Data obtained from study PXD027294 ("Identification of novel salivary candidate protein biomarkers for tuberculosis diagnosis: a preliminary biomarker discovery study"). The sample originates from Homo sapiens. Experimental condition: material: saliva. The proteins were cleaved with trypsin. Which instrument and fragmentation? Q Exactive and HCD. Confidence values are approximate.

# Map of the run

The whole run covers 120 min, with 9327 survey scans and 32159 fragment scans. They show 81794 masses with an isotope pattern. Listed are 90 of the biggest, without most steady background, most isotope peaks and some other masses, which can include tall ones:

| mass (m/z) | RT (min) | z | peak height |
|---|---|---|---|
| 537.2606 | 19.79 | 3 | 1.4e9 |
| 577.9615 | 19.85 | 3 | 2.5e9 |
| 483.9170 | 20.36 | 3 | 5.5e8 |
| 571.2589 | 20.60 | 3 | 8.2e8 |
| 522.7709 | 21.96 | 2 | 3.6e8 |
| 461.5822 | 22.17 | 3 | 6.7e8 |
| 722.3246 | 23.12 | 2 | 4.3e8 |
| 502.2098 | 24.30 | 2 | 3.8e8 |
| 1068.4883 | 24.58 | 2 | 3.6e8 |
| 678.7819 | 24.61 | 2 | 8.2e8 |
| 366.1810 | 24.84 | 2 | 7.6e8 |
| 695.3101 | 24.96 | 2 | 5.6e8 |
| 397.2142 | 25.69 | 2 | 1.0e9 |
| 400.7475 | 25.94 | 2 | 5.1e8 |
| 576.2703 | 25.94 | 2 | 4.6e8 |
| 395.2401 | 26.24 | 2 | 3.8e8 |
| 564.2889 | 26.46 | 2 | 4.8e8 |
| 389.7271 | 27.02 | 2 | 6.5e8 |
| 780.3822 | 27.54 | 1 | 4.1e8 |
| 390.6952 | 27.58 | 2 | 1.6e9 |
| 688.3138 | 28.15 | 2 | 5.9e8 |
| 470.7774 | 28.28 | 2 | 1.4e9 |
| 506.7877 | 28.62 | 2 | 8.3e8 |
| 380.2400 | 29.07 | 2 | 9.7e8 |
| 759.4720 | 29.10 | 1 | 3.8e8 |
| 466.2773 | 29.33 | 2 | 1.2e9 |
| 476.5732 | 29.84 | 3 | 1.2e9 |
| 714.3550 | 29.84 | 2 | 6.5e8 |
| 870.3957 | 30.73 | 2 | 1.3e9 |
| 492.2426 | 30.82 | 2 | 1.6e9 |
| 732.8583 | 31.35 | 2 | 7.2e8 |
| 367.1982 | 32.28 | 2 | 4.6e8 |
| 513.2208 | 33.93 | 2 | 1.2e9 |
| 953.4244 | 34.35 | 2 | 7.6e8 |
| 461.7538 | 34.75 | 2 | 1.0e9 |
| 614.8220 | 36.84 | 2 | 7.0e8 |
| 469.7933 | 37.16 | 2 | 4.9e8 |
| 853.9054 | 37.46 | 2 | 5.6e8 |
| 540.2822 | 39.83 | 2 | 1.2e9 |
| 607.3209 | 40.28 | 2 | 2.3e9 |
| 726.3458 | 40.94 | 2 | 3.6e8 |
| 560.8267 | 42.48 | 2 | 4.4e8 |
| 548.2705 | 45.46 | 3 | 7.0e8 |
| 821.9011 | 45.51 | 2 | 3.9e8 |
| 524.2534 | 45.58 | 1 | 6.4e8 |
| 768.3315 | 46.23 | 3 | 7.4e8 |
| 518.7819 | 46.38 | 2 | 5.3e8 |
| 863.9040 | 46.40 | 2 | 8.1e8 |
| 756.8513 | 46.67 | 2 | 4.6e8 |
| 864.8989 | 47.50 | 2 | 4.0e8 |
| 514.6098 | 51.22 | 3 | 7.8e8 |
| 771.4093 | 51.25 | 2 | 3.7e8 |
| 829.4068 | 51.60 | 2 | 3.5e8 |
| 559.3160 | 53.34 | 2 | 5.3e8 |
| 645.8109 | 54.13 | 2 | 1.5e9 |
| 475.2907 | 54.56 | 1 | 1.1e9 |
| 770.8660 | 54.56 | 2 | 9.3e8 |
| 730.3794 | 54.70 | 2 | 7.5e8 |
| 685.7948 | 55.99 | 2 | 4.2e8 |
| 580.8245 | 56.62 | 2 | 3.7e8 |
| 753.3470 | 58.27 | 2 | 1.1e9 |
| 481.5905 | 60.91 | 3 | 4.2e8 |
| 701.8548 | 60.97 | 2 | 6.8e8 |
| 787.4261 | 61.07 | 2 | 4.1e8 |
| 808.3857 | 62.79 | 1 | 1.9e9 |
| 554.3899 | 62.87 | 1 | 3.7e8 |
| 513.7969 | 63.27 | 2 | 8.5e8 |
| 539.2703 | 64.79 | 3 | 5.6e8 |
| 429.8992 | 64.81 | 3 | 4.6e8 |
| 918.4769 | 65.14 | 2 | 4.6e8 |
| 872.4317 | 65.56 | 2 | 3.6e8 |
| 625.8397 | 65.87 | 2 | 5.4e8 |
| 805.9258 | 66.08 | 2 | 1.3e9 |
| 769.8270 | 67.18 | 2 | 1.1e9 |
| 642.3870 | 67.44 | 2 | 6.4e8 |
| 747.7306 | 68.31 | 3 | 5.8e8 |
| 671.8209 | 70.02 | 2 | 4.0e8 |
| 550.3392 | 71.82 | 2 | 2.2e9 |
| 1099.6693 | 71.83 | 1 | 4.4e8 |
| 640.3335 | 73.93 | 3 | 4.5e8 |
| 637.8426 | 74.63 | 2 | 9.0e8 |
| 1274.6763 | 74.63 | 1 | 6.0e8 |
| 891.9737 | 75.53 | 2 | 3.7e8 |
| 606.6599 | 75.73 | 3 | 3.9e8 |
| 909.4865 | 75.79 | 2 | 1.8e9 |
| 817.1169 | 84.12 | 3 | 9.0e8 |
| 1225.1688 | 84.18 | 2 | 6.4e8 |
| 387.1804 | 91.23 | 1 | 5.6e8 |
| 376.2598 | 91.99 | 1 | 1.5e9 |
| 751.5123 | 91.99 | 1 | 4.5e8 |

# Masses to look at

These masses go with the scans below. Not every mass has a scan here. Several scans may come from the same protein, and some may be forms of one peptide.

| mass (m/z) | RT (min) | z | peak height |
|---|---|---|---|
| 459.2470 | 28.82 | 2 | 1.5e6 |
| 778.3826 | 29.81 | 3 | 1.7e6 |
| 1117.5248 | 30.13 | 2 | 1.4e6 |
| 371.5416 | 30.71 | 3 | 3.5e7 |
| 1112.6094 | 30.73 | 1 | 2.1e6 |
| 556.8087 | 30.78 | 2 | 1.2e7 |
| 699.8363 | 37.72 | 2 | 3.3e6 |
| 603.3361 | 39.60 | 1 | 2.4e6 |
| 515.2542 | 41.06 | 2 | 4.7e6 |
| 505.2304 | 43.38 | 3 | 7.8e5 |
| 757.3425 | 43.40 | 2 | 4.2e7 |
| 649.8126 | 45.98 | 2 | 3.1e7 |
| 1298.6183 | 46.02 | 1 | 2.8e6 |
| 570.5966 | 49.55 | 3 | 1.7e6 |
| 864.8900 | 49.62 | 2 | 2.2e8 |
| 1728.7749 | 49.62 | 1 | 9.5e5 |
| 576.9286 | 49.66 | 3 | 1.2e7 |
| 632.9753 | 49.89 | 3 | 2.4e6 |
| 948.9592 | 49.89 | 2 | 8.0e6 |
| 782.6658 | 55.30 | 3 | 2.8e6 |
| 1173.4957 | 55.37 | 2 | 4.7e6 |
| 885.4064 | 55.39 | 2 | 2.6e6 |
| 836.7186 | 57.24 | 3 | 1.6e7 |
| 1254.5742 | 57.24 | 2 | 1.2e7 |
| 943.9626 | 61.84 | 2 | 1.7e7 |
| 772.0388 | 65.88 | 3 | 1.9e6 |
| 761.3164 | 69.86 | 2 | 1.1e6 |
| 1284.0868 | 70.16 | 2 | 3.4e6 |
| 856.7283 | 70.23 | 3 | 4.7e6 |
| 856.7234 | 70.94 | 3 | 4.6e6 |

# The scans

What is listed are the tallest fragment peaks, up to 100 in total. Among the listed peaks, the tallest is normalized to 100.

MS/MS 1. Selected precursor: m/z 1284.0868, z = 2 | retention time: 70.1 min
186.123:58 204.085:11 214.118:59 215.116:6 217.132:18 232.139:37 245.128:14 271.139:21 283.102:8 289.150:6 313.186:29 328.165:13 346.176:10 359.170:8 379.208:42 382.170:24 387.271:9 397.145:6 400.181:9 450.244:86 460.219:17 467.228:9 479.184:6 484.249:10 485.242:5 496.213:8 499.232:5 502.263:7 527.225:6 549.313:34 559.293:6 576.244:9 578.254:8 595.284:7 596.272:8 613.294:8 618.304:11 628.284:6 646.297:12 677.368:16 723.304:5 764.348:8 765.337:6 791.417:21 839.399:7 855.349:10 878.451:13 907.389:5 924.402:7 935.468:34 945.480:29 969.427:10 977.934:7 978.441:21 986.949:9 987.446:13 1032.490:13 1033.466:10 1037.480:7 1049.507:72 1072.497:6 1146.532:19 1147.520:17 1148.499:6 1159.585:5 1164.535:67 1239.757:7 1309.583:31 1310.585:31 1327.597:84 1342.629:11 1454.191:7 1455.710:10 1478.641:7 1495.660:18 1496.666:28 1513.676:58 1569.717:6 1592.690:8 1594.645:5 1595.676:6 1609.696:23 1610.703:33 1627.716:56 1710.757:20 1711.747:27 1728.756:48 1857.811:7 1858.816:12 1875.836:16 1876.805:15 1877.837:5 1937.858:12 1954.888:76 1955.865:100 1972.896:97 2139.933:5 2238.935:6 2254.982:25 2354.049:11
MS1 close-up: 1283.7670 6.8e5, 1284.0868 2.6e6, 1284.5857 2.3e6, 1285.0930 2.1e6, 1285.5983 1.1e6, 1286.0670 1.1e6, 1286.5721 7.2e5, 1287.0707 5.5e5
Putative peptide: unknown

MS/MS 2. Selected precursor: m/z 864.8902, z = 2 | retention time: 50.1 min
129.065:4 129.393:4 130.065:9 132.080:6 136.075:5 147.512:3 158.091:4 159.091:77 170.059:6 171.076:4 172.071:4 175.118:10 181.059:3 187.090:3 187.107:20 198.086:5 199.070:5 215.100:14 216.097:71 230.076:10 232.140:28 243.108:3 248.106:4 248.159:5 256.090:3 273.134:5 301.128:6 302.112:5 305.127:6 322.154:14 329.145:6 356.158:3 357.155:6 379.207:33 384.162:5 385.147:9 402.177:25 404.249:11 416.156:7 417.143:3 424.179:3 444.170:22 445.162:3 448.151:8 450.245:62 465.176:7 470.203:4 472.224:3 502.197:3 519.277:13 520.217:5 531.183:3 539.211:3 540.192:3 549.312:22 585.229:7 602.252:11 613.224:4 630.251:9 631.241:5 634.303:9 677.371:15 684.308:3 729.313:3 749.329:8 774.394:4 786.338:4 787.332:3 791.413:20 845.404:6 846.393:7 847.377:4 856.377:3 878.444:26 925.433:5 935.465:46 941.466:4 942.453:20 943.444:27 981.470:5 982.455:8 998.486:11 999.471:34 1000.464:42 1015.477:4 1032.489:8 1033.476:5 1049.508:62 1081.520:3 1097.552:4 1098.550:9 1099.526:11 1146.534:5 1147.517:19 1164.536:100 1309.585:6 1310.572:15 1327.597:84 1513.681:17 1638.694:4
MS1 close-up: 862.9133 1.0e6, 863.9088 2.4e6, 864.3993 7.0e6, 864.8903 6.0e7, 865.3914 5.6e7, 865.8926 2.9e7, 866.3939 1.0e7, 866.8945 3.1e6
Putative peptide: TNWYDNGSNQVAFGR
Confidence: secure
Protein: Alpha-amylase 1A (AMY1A, P0DUB6) (or a close relative)
Annotation: 136.075 = immonium Y, 158.091 = y1-NH3, 159.091 = immonium W, 172.071 = NG internal, 175.118 = y1, 198.086 = b2-H2O, 199.070 = b2-NH3, 216.097 = b2, 230.076 = DN internal, 232.140 = y2, 243.108 = NQ internal, 273.134 = NW-CO internal, 301.128 = NW internal, 379.207 = y3, 384.162 = b3-H2O, 385.147 = b3-NH3, 402.177 = b3, 450.245 = y4, 465.176 = WYD internal, 549.312 = y5, 677.371 = y6, 774.394 = y7-NH3, 791.413 = y7, 856.377 = precursor-NH3^2+, 878.444 = y8, 935.465 = y9, 1032.489 = y10-NH3, 1049.508 = y10, 1146.534 = y11-H2O, 1147.517 = y11-NH3, 1164.536 = y11, 1309.585 = y12-H2O, 1310.572 = y12-NH3, 1327.597 = y12, 1513.681 = y13

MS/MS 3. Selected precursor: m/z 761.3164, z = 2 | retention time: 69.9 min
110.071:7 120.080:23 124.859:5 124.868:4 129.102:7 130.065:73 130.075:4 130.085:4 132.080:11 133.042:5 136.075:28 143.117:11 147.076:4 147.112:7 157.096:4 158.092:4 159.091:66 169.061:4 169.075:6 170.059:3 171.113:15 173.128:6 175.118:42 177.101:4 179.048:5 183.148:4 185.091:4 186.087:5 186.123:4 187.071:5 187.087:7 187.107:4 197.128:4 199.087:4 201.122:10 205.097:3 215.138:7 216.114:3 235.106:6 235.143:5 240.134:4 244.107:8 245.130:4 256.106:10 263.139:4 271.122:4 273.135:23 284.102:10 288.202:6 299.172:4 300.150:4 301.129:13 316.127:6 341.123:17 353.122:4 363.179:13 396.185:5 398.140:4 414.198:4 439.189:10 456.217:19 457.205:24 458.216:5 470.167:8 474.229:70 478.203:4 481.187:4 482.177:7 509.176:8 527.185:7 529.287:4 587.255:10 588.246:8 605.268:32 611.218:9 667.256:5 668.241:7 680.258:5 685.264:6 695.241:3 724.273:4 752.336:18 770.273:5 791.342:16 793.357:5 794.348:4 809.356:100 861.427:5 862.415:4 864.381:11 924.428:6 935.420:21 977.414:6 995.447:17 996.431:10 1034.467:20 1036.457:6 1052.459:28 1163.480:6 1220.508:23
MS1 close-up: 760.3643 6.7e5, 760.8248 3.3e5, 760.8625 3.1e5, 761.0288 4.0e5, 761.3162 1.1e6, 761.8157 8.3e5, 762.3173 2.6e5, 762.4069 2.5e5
Putative peptide: N(-nh3)WGEGWGFMPSDR
Confidence: uncertain
Protein: Alpha-amylase 1A (AMY1A, P0DUB6) (or a close relative), if the peptide is right
Annotation: 120.080 = immonium F, 157.096 = PS-CO internal, 158.092 = y1-NH3, 159.091 = immonium W, 169.061 = GE-H2O internal, 175.118 = y1, 177.101 = GF-CO internal, 185.091 = PS internal, 187.071 = GE internal, 205.097 = GF internal, 216.114 = WG-CO internal, 244.107 = WG internal, 256.106 = a2, 284.102 = b2, 301.129 = GWG internal, 341.123 = b3, 456.217 = y4-H2O, 457.205 = y4-NH3, 470.167 = b4, 474.229 = y4, 509.176 = b5-H2O, 527.185 = b5, 587.255 = y5-H2O, 588.246 = y5-NH3, 605.268 = y5, 752.336 = y6, 791.342 = y7-H2O, 809.356 = y7, 1052.459 = y9, 1163.480 = y10-H2O, 1220.508 = y11-H2O

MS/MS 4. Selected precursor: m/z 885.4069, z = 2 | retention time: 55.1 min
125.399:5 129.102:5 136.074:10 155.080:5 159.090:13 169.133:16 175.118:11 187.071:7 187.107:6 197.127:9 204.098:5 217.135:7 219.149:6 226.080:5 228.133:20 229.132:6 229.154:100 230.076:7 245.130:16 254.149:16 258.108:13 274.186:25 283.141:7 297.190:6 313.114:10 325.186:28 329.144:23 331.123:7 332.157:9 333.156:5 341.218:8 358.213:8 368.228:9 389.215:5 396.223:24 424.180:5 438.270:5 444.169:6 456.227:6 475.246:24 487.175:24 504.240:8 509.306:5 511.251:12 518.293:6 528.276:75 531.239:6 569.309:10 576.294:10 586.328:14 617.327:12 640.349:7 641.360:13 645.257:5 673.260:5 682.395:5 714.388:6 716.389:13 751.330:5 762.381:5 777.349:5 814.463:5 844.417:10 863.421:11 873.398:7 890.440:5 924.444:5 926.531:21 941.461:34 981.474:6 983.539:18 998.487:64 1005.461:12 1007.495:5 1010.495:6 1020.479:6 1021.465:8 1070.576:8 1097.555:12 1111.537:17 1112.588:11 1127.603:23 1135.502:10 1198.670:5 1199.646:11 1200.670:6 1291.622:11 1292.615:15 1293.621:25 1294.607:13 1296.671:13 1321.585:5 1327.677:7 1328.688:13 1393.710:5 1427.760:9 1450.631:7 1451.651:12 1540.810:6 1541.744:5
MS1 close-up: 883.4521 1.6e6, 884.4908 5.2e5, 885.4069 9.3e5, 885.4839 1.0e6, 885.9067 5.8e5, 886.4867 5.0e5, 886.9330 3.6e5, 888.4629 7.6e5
Putative peptide: (carb)-DVNDWVGPPNDNGVTK
Confidence: outside chance
Protein: Alpha-amylase 1A (AMY1A, P0DUB6), if the peptide is right
Annotation: 129.102 = y1-H2O, 159.090 = immonium W, 258.108 = b2, 487.175 = b4, 518.293 = y5, 645.257 = a5, 673.260 = b5, 844.417 = y8, 924.444 = y9-NH3, 941.461 = y9, 981.474 = y10-NH3, 998.487 = y10, 1097.555 = y11

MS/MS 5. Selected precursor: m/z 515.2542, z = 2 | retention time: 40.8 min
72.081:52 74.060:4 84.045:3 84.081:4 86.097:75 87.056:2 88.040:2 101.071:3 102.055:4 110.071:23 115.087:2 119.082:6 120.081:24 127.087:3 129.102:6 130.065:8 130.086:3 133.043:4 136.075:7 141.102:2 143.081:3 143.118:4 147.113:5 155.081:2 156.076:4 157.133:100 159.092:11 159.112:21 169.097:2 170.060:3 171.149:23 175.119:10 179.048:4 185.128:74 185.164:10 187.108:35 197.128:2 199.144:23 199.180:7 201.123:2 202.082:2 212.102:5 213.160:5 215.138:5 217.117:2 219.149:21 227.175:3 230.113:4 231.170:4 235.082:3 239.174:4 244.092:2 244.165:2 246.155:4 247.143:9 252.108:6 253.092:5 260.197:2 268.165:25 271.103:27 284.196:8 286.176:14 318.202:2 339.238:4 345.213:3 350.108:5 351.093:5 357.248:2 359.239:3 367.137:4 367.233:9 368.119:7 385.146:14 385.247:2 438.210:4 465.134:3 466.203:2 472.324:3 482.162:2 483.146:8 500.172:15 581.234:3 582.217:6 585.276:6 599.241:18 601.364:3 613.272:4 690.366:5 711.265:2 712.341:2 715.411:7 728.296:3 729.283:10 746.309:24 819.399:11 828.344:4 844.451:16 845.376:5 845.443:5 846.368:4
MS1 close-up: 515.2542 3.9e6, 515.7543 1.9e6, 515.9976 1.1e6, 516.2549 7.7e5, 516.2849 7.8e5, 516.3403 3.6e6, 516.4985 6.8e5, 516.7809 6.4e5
Putative peptide: ALVFVDNHD
Confidence: secure
Protein: Alpha-amylase 1A (AMY1A, P0DUB6) (or a close relative)
Annotation: 72.081 = immonium V, 86.097 = immonium L/I, 87.056 = immonium N, 88.040 = immonium D, 110.071 = immonium H, 120.081 = immonium F, 157.133 = a2, 185.128 = b2, 185.164 = LV-CO internal, 213.160 = LV internal, 219.149 = VF-CO internal, 247.143 = VF internal, 252.108 = NH internal, 253.092 = y2-H2O, 271.103 = y2, 284.196 = b3, 367.137 = y3-H2O, 368.119 = y3-NH3, 385.146 = y3, 466.203 = VDNH internal, 482.162 = y4-H2O, 483.146 = y4-NH3, 500.172 = y4, 581.234 = y5-H2O, 582.217 = y5-NH3, 599.241 = y5, 728.296 = y6-H2O, 729.283 = y6-NH3, 746.309 = y6, 828.344 = y7-NH3, 845.376 = y7

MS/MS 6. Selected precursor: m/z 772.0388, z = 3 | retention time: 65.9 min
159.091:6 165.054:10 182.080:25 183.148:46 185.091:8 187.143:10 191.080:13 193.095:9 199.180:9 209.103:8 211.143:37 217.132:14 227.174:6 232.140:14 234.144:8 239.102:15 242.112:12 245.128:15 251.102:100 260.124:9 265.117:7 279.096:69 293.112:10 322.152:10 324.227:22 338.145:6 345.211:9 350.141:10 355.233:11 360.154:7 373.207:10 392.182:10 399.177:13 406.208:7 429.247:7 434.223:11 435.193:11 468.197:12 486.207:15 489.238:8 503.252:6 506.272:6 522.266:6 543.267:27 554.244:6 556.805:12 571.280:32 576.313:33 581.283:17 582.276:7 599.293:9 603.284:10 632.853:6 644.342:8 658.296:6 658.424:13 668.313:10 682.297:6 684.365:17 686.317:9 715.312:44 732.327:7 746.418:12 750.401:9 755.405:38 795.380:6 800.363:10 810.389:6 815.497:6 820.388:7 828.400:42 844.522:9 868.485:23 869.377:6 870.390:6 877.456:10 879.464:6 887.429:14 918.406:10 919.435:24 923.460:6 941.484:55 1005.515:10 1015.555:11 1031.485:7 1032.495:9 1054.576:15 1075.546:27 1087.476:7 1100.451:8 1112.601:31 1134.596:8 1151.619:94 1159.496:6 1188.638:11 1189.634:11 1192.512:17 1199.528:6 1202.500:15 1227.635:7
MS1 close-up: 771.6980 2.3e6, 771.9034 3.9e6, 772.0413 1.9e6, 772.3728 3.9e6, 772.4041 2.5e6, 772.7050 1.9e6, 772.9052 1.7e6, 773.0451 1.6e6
Putative peptide: (carb)-AHFSISNSAEDPFIAIHAESK
Confidence: favoured
Protein: Alpha-amylase 1A (AMY1A, P0DUB6) (or a close relative), if the peptide is right
Annotation: 209.103 = y4-NH3^2+, 234.144 = y2, 338.145 = HAE internal, 360.154 = DPF internal, 399.177 = b3, 429.247 = PFIA internal, 434.223 = y4, 435.193 = b8-H2O^2+, 468.197 = b4-H2O, 486.207 = b4, 556.805 = y10^2+, 571.280 = y5, 581.283 = b5-H2O, 599.293 = b5, 668.313 = b6-H2O, 684.365 = y6, 686.317 = b6, 715.312 = b13-NH3^2+, 755.405 = y7, 800.363 = b7, 868.485 = y8, 869.377 = b8-H2O, 1015.555 = y9, 1087.476 = b10, 1112.601 = y10, 1202.500 = b11, 1227.635 = y11

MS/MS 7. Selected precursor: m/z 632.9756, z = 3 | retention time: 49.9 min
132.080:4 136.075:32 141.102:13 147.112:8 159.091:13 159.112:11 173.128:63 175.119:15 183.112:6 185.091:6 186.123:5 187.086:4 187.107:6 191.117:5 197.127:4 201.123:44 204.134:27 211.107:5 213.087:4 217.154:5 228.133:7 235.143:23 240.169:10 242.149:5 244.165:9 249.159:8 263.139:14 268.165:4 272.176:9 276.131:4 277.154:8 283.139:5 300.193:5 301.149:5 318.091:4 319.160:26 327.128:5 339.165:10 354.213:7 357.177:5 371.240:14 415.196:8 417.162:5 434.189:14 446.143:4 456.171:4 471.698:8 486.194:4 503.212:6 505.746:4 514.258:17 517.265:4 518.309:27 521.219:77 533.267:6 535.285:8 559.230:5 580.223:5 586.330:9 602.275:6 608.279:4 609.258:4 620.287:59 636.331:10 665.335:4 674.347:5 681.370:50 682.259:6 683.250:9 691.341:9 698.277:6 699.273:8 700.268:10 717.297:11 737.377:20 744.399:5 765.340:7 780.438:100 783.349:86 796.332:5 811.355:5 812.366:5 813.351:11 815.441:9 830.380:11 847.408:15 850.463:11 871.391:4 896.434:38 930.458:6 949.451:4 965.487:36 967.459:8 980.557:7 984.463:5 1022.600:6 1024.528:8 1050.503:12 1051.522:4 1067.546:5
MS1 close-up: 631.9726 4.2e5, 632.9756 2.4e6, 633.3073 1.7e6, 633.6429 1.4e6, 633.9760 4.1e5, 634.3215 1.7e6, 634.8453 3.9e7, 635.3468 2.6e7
Putative peptide: INGNC(cam)TGIK(carb)IYVSDDGK
Confidence: probable
Protein: Alpha-amylase 1A (AMY1A, P0DUB6) (or a close relative)
Annotation: 136.075 = immonium Y, 147.112 = y1, 186.123 = y2-H2O, 187.107 = y2-NH3, 204.134 = y2, 211.107 = b2-NH3, 228.133 = b2, 301.149 = y3-H2O, 318.091 = SDD internal, 319.160 = y3, 417.162 = y4-NH3, 434.189 = y4, 446.143 = NGNC(cam) internal, 503.212 = y5-H2O, 521.219 = y5, 559.230 = b5, 602.275 = y6-H2O, 620.287 = y6, 700.268 = b7-NH3, 717.297 = b7, 765.340 = y7-H2O, 783.349 = y7, 812.366 = b8-H2O, 813.351 = b8-NH3, 830.380 = b8, 896.434 = y8, 984.463 = b9-NH3, 1050.503 = y9-NH3

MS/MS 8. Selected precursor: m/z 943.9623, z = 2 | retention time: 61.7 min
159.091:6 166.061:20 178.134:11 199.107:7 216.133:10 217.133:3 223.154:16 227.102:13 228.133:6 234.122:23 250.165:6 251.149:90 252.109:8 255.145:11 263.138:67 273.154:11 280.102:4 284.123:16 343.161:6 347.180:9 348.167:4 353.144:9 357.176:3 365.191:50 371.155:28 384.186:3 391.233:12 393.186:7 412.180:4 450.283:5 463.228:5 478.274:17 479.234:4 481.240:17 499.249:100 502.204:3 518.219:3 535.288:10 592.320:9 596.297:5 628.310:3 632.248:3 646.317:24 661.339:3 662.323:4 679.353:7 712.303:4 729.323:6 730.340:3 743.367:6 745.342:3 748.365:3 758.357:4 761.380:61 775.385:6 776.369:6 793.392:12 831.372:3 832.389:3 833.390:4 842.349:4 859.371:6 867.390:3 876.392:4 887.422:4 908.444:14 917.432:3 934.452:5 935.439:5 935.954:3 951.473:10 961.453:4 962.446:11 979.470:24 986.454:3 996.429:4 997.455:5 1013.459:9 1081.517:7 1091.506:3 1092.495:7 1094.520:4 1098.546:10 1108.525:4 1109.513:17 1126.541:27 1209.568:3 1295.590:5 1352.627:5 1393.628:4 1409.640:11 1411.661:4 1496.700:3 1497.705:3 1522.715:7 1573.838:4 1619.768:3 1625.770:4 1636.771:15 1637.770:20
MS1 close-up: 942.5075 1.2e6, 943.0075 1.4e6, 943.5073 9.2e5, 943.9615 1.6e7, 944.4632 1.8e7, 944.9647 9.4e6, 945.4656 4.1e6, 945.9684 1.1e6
Putative peptide: LHNLNSNWFPEGSKPF
Confidence: secure
Protein: Alpha-amylase 1A (AMY1A, P0DUB6)
Annotation: 159.091 = immonium W, 199.107 = PE-CO internal, 216.133 = SK internal, 223.154 = a2, 227.102 = PE internal, 228.133 = NL internal, 251.149 = b2, 252.109 = HN internal, 255.145 = GSK-H2O internal, 263.138 = y2, 273.154 = GSK internal, 284.123 = PEG internal, 347.180 = b3-H2O, 348.167 = b3-NH3, 365.191 = b3, 371.155 = PEGS internal, 391.233 = y3, 450.283 = a4, 478.274 = b4, 479.234 = HNLN internal, 481.240 = b8-H2O^2+, 499.249 = PEGSK internal, 502.204 = NSNW internal, 535.288 = y5, 592.320 = b5, 596.297 = PEGSKP internal, 646.317 = y6-H2O, 661.339 = b6-H2O, 662.323 = b6-NH3, 679.353 = b6, 743.367 = y7-H2O, 761.380 = y7, 775.385 = b7-H2O, 776.369 = b7-NH3, 793.392 = b7, 887.422 = y15^2+, 908.444 = y8, 935.439 = precursor-NH3^2+, 951.473 = a8, 961.453 = b8-H2O, 962.446 = b8-NH3, 979.470 = b8, 1094.520 = y9, 1098.546 = a9, 1108.525 = b9-H2O, 1109.513 = b9-NH3, 1126.541 = b9, 1295.590 = y11, 1352.627 = b11, 1409.640 = b12, 1496.700 = b13, 1497.705 = b13 13C, 1522.715 = y13, 1619.768 = y14-NH3, 1636.771 = y14, 1637.770 = y14 13C

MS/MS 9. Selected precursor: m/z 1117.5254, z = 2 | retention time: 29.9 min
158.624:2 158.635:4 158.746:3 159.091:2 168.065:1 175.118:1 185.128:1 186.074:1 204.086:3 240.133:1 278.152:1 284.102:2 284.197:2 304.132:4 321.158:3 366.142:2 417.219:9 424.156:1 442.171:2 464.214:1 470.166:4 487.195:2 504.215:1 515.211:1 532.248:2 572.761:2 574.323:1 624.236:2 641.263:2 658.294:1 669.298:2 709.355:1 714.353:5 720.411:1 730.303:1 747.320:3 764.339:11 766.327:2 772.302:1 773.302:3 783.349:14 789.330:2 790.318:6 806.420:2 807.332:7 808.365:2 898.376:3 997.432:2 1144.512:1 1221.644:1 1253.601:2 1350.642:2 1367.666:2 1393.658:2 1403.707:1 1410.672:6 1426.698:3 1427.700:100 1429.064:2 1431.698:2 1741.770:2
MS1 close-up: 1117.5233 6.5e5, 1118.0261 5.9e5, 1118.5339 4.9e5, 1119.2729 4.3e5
Putative peptide: GFM(ox)PSDRALVFVDNHDNQR
Confidence: probable
Also possible: GFMP(ox)SDRALVFVDNHDNQR [outside chance]
Protein: Alpha-amylase 1A (AMY1A, P0DUB6) (or a close relative)
Annotation, taking the likeliest candidate: 175.118 = y1, 185.128 = AL internal, 284.197 = ALV internal, 417.219 = y3, 515.211 = y4-NH3, 532.248 = y4, 572.761 = y9^2+, 669.298 = y5, 714.353 = y12^2+, 766.327 = y6-NH3, 783.349 = y6, 789.330 = b7-H2O, 790.318 = b7-NH3, 807.332 = b7, 898.376 = y7, 997.432 = y8, 1144.512 = y9, 1410.672 = y12-NH3, 1427.700 = y12

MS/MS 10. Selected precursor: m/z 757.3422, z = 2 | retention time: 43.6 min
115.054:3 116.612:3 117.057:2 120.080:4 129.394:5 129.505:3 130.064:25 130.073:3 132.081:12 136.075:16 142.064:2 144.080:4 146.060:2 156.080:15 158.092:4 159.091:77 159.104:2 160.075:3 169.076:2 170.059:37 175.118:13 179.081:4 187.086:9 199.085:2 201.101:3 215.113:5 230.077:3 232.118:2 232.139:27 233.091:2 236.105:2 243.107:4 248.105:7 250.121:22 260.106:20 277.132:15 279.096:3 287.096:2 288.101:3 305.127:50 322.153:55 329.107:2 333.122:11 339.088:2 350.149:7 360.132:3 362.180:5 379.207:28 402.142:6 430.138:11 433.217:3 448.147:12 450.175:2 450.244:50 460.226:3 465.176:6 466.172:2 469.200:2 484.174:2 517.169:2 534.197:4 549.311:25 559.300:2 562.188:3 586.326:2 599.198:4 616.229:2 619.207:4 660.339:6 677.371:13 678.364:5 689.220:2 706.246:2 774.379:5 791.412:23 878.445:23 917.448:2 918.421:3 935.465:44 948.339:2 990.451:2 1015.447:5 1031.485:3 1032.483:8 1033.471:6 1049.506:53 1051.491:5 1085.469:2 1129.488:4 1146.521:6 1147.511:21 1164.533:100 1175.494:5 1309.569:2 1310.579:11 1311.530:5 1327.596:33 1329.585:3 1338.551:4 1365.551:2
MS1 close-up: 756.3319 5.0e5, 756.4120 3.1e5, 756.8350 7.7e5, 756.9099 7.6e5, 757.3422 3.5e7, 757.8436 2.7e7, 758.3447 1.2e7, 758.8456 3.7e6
Against scan 2, the neutral mass is about 215.10 Da lighter. Shared peaks include that scan's y5, y6, y7, y8, y9, y10, y11 and y12.
Putative peptide: WYDNGSNQVAFGR
Confidence: secure
Protein: Alpha-amylase 1A (AMY1A, P0DUB6) (or a close relative)
Annotation: 120.080 = immonium F, 136.075 = immonium Y, 158.092 = y1-NH3, 159.091 = immonium W, 175.118 = y1, 215.113 = y2-NH3, 230.077 = DN internal, 232.139 = y2, 243.107 = NQ internal, 279.096 = YD internal, 287.096 = DNG internal, 322.153 = a2, 350.149 = b2, 362.180 = y3-NH3, 379.207 = y3, 433.217 = y4-NH3, 450.244 = y4, 465.176 = b3, 549.311 = y5, 562.188 = b4-NH3, 619.207 = b5-NH3, 660.339 = y6-NH3, 677.371 = y6, 706.246 = b6-NH3, 774.379 = y7-NH3, 791.412 = y7, 878.445 = y8, 917.448 = y9-H2O, 935.465 = y9, 948.339 = b8-NH3, 1032.483 = y10-NH3, 1049.506 = y10, 1146.521 = y11-H2O, 1147.511 = y11-NH3, 1164.533 = y11, 1310.579 = y12-NH3, 1327.596 = y12

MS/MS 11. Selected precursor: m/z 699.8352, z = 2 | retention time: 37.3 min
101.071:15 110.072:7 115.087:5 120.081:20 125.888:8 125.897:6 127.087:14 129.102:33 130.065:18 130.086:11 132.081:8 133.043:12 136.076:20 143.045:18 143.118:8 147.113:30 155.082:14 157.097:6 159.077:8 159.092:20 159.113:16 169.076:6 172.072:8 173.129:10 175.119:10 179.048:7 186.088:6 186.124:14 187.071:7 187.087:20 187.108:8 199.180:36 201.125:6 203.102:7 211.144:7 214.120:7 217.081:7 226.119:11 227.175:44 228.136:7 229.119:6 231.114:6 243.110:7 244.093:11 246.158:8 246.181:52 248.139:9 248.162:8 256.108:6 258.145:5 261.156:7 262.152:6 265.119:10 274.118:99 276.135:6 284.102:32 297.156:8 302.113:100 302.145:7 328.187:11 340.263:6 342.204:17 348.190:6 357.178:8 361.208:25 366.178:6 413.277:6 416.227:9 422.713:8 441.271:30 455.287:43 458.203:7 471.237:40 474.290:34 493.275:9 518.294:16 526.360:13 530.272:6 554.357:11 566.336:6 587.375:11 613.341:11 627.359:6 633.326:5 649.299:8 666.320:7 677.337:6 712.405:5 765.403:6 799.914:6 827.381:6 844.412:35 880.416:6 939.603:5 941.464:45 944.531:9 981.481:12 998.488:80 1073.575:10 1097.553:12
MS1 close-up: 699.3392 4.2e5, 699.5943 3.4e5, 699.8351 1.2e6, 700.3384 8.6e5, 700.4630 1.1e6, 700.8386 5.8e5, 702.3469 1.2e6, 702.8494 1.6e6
Putative peptide: DWVGPPNDNGVTK
Confidence: secure
Protein: Alpha-amylase 1A (AMY1A, P0DUB6)
Annotation: 129.102 = y1-H2O, 130.086 = y1-NH3, 147.113 = y1, 159.092 = immonium W, 248.162 = y2, 258.145 = GVT internal, 274.118 = a2, 284.102 = b2-H2O, 302.113 = b2, 366.178 = GPPN internal, 422.713 = y8^2+, 458.203 = b4, 471.237 = y9^2+, 518.294 = y5, 633.326 = y6, 827.381 = y8-NH3, 844.412 = y8, 941.464 = y9, 981.481 = y10-NH3, 998.488 = y10, 1097.553 = y11

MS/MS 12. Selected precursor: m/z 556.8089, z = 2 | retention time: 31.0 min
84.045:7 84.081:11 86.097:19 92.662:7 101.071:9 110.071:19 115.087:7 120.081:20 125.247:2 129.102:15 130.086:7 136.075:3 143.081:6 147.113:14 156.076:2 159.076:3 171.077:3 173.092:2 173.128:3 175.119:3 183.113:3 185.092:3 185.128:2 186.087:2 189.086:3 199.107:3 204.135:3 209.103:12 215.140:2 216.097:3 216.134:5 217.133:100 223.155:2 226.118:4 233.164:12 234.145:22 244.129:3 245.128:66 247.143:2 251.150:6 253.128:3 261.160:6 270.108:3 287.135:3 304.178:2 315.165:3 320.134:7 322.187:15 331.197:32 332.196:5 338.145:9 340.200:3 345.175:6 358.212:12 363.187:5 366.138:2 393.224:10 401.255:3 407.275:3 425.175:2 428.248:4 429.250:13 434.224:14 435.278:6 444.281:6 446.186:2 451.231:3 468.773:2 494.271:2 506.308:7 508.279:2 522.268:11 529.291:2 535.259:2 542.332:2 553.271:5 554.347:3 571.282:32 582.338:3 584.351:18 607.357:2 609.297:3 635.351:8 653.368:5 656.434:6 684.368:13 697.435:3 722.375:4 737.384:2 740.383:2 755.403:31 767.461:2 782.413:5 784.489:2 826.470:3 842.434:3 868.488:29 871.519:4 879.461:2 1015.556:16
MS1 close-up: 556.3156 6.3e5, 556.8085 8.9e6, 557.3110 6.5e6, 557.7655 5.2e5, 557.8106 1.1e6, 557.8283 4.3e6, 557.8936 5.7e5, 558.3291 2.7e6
Putative peptide: PFIAIHAESK
Confidence: secure
Protein: Alpha-amylase 1A (AMY1A, P0DUB6) (or a close relative)
Annotation: 84.045 = immonium E-H2O, 84.081 = immonium K-NH3, 86.097 = immonium L/I, 110.071 = immonium H, 120.081 = immonium F, 129.102 = y1-H2O, 130.086 = y1-NH3, 147.113 = y1, 185.128 = IA internal, 209.103 = HA internal, 216.134 = y2-H2O, 217.133 = a2, 223.155 = IH-CO internal, 233.164 = FI-CO internal, 234.145 = y2, 245.128 = b2, 251.150 = IH internal, 261.160 = FI internal, 320.134 = HAE-H2O internal, 322.187 = AIH internal, 331.197 = b6-H2O^2+, 332.196 = FIA internal, 338.145 = HAE internal, 340.200 = b6^2+, 345.175 = y3-H2O, 358.212 = b3, 363.187 = y3, 393.224 = AIHA internal, 401.255 = a4, 425.175 = HAES internal, 429.250 = b4, 434.224 = y4, 451.231 = IHAE internal, 508.279 = y9^2+, 542.332 = b5, 553.271 = y5-H2O, 571.282 = y5, 684.368 = y6, 755.403 = y7, 868.488 = y8, 1015.556 = y9

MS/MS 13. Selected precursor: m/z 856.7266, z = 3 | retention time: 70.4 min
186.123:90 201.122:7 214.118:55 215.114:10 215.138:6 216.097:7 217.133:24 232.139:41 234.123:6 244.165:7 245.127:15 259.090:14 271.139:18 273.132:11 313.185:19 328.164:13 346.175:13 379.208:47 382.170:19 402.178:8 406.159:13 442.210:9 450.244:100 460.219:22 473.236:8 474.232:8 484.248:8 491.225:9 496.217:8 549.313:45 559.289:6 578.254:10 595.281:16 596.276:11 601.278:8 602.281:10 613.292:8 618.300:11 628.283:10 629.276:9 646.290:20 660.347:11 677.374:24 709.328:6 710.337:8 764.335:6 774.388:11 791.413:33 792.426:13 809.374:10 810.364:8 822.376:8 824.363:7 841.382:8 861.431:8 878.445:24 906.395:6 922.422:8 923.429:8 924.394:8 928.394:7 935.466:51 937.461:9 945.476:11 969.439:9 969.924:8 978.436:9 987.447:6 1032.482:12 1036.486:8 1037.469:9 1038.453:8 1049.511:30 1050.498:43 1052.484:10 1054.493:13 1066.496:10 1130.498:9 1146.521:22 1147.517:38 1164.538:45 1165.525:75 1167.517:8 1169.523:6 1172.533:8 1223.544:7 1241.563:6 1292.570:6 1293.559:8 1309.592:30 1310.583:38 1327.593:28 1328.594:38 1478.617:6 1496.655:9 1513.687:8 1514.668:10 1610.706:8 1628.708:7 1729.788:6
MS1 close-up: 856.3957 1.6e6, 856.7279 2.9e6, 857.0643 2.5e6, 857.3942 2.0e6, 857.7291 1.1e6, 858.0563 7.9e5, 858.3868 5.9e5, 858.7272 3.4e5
Compared with scan 2, this peptide measures about 839.39 Da heavier. Recurring here: scan 2's y6, y7, y8, y9, y10, y11, y12 and y13. Moved by the same mass: scan 2's b3 to 1241.563 (b11 here).
Putative peptide: NVVDGQPFTN(-nh3)WYDNGSNQVAFGR
Confidence: uncertain
Protein: Alpha-amylase 1A (AMY1A, P0DUB6) (or a close relative), if the peptide is right
Annotation: 186.123 = a2, 214.118 = b2, 215.114 = y2-NH3, 217.133 = PF-CO internal, 232.139 = y2, 245.127 = PF internal, 313.185 = b3, 328.164 = PFT-H2O internal, 346.175 = PFT internal, 379.208 = y3, 450.244 = y4, 474.232 = QPFT internal, 549.313 = y5, 595.281 = b6-H2O, 613.292 = b6, 660.347 = y6-NH3, 677.374 = y6, 710.337 = b7, 774.388 = y7-NH3, 791.413 = y7, 878.445 = y8, 935.466 = y9, 969.439 = y17-H2O^2+, 969.924 = y17-NH3^2+, 978.436 = y17^2+, 1032.482 = y10-NH3, 1037.469 = b10-H2O, 1038.453 = b10-NH3, 1049.511 = y10, 1146.521 = y11-H2O, 1147.517 = y11-NH3, 1164.538 = y11, 1223.544 = b11-H2O, 1241.563 = b11, 1309.592 = y12-H2O, 1310.583 = y12-NH3, 1327.593 = y12, 1328.594 = y12 13C, 1496.655 = y13-NH3, 1513.687 = y13, 1610.706 = y14

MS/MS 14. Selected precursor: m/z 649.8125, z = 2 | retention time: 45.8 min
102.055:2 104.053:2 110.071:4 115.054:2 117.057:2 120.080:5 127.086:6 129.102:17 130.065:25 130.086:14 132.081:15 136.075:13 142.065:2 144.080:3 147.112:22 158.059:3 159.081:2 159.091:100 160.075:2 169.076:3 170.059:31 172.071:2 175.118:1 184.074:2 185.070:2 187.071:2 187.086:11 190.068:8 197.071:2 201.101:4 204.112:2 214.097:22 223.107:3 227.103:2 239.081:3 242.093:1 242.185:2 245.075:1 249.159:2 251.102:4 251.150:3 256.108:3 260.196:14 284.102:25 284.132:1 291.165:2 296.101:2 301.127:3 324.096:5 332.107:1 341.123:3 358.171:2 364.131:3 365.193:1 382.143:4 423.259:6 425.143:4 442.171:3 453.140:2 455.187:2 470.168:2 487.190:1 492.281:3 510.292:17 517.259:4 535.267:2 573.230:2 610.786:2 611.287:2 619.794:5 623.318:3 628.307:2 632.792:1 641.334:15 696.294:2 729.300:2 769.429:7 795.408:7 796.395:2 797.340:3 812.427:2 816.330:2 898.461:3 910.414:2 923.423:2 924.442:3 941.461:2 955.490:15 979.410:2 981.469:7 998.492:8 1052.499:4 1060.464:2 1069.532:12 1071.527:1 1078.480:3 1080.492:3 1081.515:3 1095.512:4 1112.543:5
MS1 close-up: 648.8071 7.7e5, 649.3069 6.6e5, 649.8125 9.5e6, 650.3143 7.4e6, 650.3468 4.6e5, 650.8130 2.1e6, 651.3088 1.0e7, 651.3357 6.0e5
Putative peptide: WNGEK(carb)MSYLK
Confidence: probable
Protein: Alpha-amylase 1A (AMY1A, P0DUB6) (or a close relative)
Annotation: 102.055 = immonium E, 104.053 = immonium M, 129.102 = y1-H2O, 130.086 = y1-NH3, 136.075 = immonium Y, 147.112 = y1, 159.091 = immonium W, 172.071 = NG internal, 187.071 = GE internal, 223.107 = SY-CO internal, 242.185 = y2-H2O, 251.102 = SY internal, 260.196 = y2, 284.102 = b2-NH3, 301.127 = b2, 341.123 = b3-NH3, 358.171 = GEK(carb) internal, 364.131 = MSY-H2O internal, 382.143 = MSY internal, 423.259 = y3, 470.168 = b4-NH3, 487.190 = b4, 492.281 = y4-H2O, 510.292 = y4, 623.318 = y5-H2O, 641.334 = y5, 795.408 = y6-NH3, 812.427 = y6, 924.442 = y7-NH3, 941.461 = y7, 981.469 = y8-NH3, 998.492 = y8, 1095.512 = y9-NH3, 1112.543 = y9

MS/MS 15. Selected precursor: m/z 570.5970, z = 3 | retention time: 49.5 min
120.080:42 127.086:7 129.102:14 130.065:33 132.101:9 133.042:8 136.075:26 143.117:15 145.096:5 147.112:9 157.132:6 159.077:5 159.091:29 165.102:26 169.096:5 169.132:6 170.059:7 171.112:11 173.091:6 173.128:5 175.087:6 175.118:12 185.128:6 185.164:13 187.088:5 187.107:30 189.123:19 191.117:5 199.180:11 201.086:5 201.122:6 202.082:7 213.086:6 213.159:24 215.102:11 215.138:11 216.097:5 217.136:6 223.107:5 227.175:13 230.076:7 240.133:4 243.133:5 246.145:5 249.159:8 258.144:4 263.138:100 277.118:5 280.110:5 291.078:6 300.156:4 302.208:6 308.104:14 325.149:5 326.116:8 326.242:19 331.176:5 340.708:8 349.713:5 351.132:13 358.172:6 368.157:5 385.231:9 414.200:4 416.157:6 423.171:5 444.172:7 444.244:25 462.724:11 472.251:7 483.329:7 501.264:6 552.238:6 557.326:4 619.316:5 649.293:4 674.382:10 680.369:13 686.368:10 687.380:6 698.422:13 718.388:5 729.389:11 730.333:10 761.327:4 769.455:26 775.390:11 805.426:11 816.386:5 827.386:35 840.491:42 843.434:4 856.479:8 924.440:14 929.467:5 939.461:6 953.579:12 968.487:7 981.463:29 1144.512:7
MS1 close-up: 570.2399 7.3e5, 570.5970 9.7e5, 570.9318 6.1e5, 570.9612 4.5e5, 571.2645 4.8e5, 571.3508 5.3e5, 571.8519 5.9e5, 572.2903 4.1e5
Putative peptide: DVNDWVGPPNDN(-nh3)GVTK
Confidence: uncertain
Also possible: DVNDWVGPPN(-nh3)DNGVTK [outside chance]
Protein: Alpha-amylase 1A (AMY1A, P0DUB6), if the peptide is right
Annotation, taking the likeliest candidate: 129.102 = y1-H2O, 147.112 = y1, 159.091 = immonium W, 187.107 = a2, 215.102 = b2, 414.200 = y8^2+, 444.172 = b4, 462.724 = y9^2+, 501.264 = y5, 730.333 = y7, 827.386 = y8, 924.440 = y9, 981.463 = y10

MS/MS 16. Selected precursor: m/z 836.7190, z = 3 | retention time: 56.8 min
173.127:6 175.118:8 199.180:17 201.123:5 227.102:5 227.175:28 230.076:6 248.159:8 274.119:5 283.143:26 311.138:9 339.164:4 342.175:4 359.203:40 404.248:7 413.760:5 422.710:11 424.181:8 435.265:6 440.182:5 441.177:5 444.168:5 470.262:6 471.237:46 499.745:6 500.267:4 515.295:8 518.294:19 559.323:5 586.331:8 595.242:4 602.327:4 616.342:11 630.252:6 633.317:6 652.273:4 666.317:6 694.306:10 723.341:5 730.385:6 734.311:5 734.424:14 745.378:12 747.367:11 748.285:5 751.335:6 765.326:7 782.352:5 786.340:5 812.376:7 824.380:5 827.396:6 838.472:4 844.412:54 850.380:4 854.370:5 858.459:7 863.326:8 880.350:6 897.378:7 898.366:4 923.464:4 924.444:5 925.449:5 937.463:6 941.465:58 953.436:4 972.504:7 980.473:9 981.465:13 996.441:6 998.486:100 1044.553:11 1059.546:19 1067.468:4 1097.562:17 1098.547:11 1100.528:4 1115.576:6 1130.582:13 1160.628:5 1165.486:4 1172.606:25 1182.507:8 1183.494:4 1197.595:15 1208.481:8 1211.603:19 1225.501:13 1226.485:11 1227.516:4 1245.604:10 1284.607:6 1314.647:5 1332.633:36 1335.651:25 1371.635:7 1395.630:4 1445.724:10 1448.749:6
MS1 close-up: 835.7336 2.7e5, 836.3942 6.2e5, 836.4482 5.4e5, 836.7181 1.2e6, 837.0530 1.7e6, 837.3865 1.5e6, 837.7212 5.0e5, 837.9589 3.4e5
Relative to scan 11, the neutral mass is about 1109.48 Da heavier. Recurring here: scan 11's y5, y6, y8, y8^2+, y9, y9^2+, y10 and y11.
Putative peptide: YFENGK(carb)DVNDWVGPPNDNGVTK
Confidence: probable
Protein: Alpha-amylase 1A (AMY1A, P0DUB6)
Annotation: 173.127 = VT-CO internal, 201.123 = VT internal, 230.076 = ND internal, 248.159 = y2, 283.143 = a2, 311.138 = b2, 404.248 = y4, 422.710 = y8^2+, 424.181 = PPND internal, 440.182 = b3, 444.168 = DVND internal, 471.237 = y9^2+, 499.745 = y10^2+, 518.294 = y5, 595.242 = PPNDNG internal, 633.317 = y6, 747.367 = y7, 765.326 = b6-NH3, 782.352 = b6, 827.396 = y8-NH3, 844.412 = y8, 880.350 = b7-NH3, 897.378 = b7, 923.464 = y9-H2O, 924.444 = y9-NH3, 925.449 = y9-NH3 13C, 941.465 = y9, 980.473 = y10-H2O, 981.465 = y10-NH3, 996.441 = b8, 998.486 = y10, 1097.562 = y11, 1208.481 = b10-NH3, 1225.501 = b10

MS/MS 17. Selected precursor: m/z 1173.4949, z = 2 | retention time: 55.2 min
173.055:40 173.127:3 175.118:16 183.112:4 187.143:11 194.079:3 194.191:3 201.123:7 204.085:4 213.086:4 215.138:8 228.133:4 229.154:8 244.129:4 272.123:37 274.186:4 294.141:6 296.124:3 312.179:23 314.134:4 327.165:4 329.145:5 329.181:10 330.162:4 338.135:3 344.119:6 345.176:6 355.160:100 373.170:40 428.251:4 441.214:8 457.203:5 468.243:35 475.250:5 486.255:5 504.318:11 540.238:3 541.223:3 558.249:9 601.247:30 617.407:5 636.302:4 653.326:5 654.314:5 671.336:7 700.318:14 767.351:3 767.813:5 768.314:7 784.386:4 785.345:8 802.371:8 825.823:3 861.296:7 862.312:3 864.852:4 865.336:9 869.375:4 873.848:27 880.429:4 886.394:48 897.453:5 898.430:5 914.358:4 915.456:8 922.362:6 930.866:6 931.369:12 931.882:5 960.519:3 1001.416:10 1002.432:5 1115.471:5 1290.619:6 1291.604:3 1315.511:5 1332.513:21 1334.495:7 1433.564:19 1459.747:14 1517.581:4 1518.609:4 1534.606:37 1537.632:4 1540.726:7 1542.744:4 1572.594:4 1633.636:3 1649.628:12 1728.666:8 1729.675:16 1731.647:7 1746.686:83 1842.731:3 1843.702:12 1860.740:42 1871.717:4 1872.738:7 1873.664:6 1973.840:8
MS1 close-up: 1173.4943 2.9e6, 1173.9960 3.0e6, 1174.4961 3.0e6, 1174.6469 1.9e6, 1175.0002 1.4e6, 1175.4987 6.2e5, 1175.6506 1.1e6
Putative peptide: (carb)-EVTINPDTTC(cam)GNDWVC(cam)EHR
Confidence: probable
Protein: Alpha-amylase 1A (AMY1A, P0DUB6) (or a close relative)
Annotation: 173.055 = b1, 173.127 = VT-CO internal, 175.118 = y1, 183.112 = VT-H2O internal, 187.143 = TI-CO internal, 201.123 = VT internal, 213.086 = PD internal, 215.138 = TI internal, 228.133 = IN internal, 244.129 = a2, 272.123 = b2, 296.124 = PDT-H2O internal, 312.179 = y2, 314.134 = PDT internal, 329.181 = TIN internal, 345.176 = a3, 355.160 = b3-H2O, 373.170 = b3, 428.251 = VTIN internal, 441.214 = y3, 468.243 = b4-H2O, 486.255 = b4, 601.247 = y4, 700.318 = y5, 767.813 = y12^2+, 768.314 = y12^2+ 13C, 864.852 = y14-H2O^2+, 865.336 = y14-NH3^2+, 869.375 = y6-NH3, 873.848 = y14^2+, 886.394 = y6, 922.362 = y15-NH3^2+, 930.866 = y15^2+, 931.369 = y15^2+ 13C, 1001.416 = y7, 1115.471 = y8, 1332.513 = y10, 1433.564 = y11, 1517.581 = y12-NH3, 1534.606 = y12, 1649.628 = y13, 1728.666 = y14-H2O, 1729.675 = y14-NH3, 1746.686 = y14, 1842.731 = y15-H2O, 1843.702 = y15-NH3, 1860.740 = y15

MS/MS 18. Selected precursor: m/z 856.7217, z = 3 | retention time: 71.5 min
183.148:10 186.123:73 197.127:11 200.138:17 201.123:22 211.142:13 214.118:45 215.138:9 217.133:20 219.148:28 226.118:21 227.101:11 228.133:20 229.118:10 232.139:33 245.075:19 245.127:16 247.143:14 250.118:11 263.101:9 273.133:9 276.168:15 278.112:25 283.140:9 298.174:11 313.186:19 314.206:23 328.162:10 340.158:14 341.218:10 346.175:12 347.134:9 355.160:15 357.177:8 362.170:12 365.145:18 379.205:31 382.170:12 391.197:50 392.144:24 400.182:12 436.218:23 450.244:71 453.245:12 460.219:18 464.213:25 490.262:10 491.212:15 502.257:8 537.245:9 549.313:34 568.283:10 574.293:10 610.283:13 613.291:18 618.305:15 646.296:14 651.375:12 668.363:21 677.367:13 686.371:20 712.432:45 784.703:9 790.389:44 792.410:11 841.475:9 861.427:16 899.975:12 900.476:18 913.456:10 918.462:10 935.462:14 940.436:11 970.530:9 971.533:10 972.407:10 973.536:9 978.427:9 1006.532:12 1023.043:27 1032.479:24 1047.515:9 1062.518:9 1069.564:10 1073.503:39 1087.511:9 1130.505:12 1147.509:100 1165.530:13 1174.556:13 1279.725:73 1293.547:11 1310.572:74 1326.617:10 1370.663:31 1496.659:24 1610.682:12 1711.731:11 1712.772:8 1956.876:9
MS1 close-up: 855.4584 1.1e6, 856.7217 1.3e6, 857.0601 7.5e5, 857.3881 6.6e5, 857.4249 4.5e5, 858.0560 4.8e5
Compared with scan 2, the neutral mass is about 839.38 Da heavier. The peaks in common include that scan's y2, y3, y4, y5, y6 and y9.
Putative peptide: NVVDGQPFTNWYDN(-nh3)GSNQVAFGR
Confidence: favoured
Also possible: NVVDGQPFTNWYDNGSN(-nh3)QVAFGR [outside chance]
Protein: Alpha-amylase 1A (AMY1A, P0DUB6) (or a close relative), if the peptide is right
Annotation, taking the likeliest candidate: 186.123 = a2, 214.118 = b2, 232.139 = y2, 283.140 = GQP internal, 313.186 = b3, 328.162 = PFT-H2O internal, 346.175 = PFT internal, 379.205 = y3, 400.182 = VDGQ internal, 450.244 = y4, 460.219 = PFTN internal, 549.313 = y5, 613.291 = b6, 646.296 = PFTNW internal, 677.367 = y6, 861.427 = y8-NH3, 935.462 = y9, 940.436 = b9-H2O, 978.427 = y17^2+, 1032.479 = y10, 1147.509 = y11, 1293.547 = y12-NH3, 1310.572 = y12, 1496.659 = y13, 1610.682 = y14, 1711.731 = y15

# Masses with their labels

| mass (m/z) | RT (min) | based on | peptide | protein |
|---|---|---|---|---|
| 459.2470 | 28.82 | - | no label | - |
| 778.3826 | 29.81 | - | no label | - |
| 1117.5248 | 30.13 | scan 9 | GFM(ox)PSDRALVFVDNHDNQR (site uncertain) | AMY1A (or a close relative) |
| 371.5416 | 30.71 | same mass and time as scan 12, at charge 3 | PFIAIHAESK | AMY1A (or a close relative) |
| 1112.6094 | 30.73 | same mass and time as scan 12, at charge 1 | PFIAIHAESK | AMY1A (or a close relative) |
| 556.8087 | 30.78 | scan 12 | PFIAIHAESK | AMY1A (or a close relative) |
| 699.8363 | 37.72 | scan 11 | DWVGPPNDNGVTK | AMY1A |
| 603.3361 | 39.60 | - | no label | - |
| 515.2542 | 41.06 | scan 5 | ALVFVDNHD | AMY1A (or a close relative) |
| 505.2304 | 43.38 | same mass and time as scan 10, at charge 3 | WYDNGSNQVAFGR | AMY1A (or a close relative) |
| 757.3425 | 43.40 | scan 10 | WYDNGSNQVAFGR | AMY1A (or a close relative) |
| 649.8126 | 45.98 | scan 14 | WNGEK(carb)MSYLK | AMY1A (or a close relative) |
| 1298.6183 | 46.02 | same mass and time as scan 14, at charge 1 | WNGEK(carb)MSYLK | AMY1A (or a close relative) |
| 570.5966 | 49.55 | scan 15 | DVNDWVGPPNDN(-nh3)GVTK (uncertain) | AMY1A, if the peptide is right |
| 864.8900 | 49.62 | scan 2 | TNWYDNGSNQVAFGR | AMY1A (or a close relative) |
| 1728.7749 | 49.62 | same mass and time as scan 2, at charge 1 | TNWYDNGSNQVAFGR | AMY1A (or a close relative) |
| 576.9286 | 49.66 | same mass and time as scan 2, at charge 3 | TNWYDNGSNQVAFGR | AMY1A (or a close relative) |
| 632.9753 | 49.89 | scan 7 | INGNC(cam)TGIK(carb)IYVSDDGK | AMY1A (or a close relative) |
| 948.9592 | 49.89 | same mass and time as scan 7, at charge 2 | INGNC(cam)TGIK(carb)IYVSDDGK | AMY1A (or a close relative) |
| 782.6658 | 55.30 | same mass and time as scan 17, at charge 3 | (carb)-EVTINPDTTC(cam)GNDWVC(cam)EHR | AMY1A (or a close relative) |
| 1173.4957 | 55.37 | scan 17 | (carb)-EVTINPDTTC(cam)GNDWVC(cam)EHR | AMY1A (or a close relative) |
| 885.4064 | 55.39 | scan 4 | (carb)-DVNDWVGPPNDNGVTK (only a guess) | AMY1A, if the peptide is right |
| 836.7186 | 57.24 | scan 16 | YFENGK(carb)DVNDWVGPPNDNGVTK | AMY1A |
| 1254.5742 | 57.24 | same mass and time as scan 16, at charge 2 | YFENGK(carb)DVNDWVGPPNDNGVTK | AMY1A |
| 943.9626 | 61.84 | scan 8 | LHNLNSNWFPEGSKPF | AMY1A |
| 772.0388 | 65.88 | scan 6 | (carb)-AHFSISNSAEDPFIAIHAESK (uncertain) | AMY1A (or a close relative), if the peptide is right |
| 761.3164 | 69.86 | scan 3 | N(-nh3)WGEGWGFMPSDR (uncertain) | AMY1A (or a close relative), if the peptide is right |
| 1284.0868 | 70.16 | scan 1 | no label | - |
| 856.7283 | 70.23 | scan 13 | NVVDGQPFTN(-nh3)WYDNGSNQVAFGR (uncertain) | AMY1A (or a close relative), if the peptide is right |
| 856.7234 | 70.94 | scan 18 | NVVDGQPFTNWYDN(-nh3)GSNQVAFGR (uncertain) | AMY1A (or a close relative), if the peptide is right |

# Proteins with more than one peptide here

- Scans 2, 5, 7, 8, 9, 10, 11, 12, 14, 16 and 17: 11 peptides of Alpha-amylase 1A (AMY1A, P0DUB6). These scans cover residues 229-244, 284-293, 300-318, 362-402, 422-436, 473-489 and 501-510 of its 511 residues. 8 of the peptides could also come from a close relative. Scans 3, 4, 6, 13, 15 and 18 may belong here too.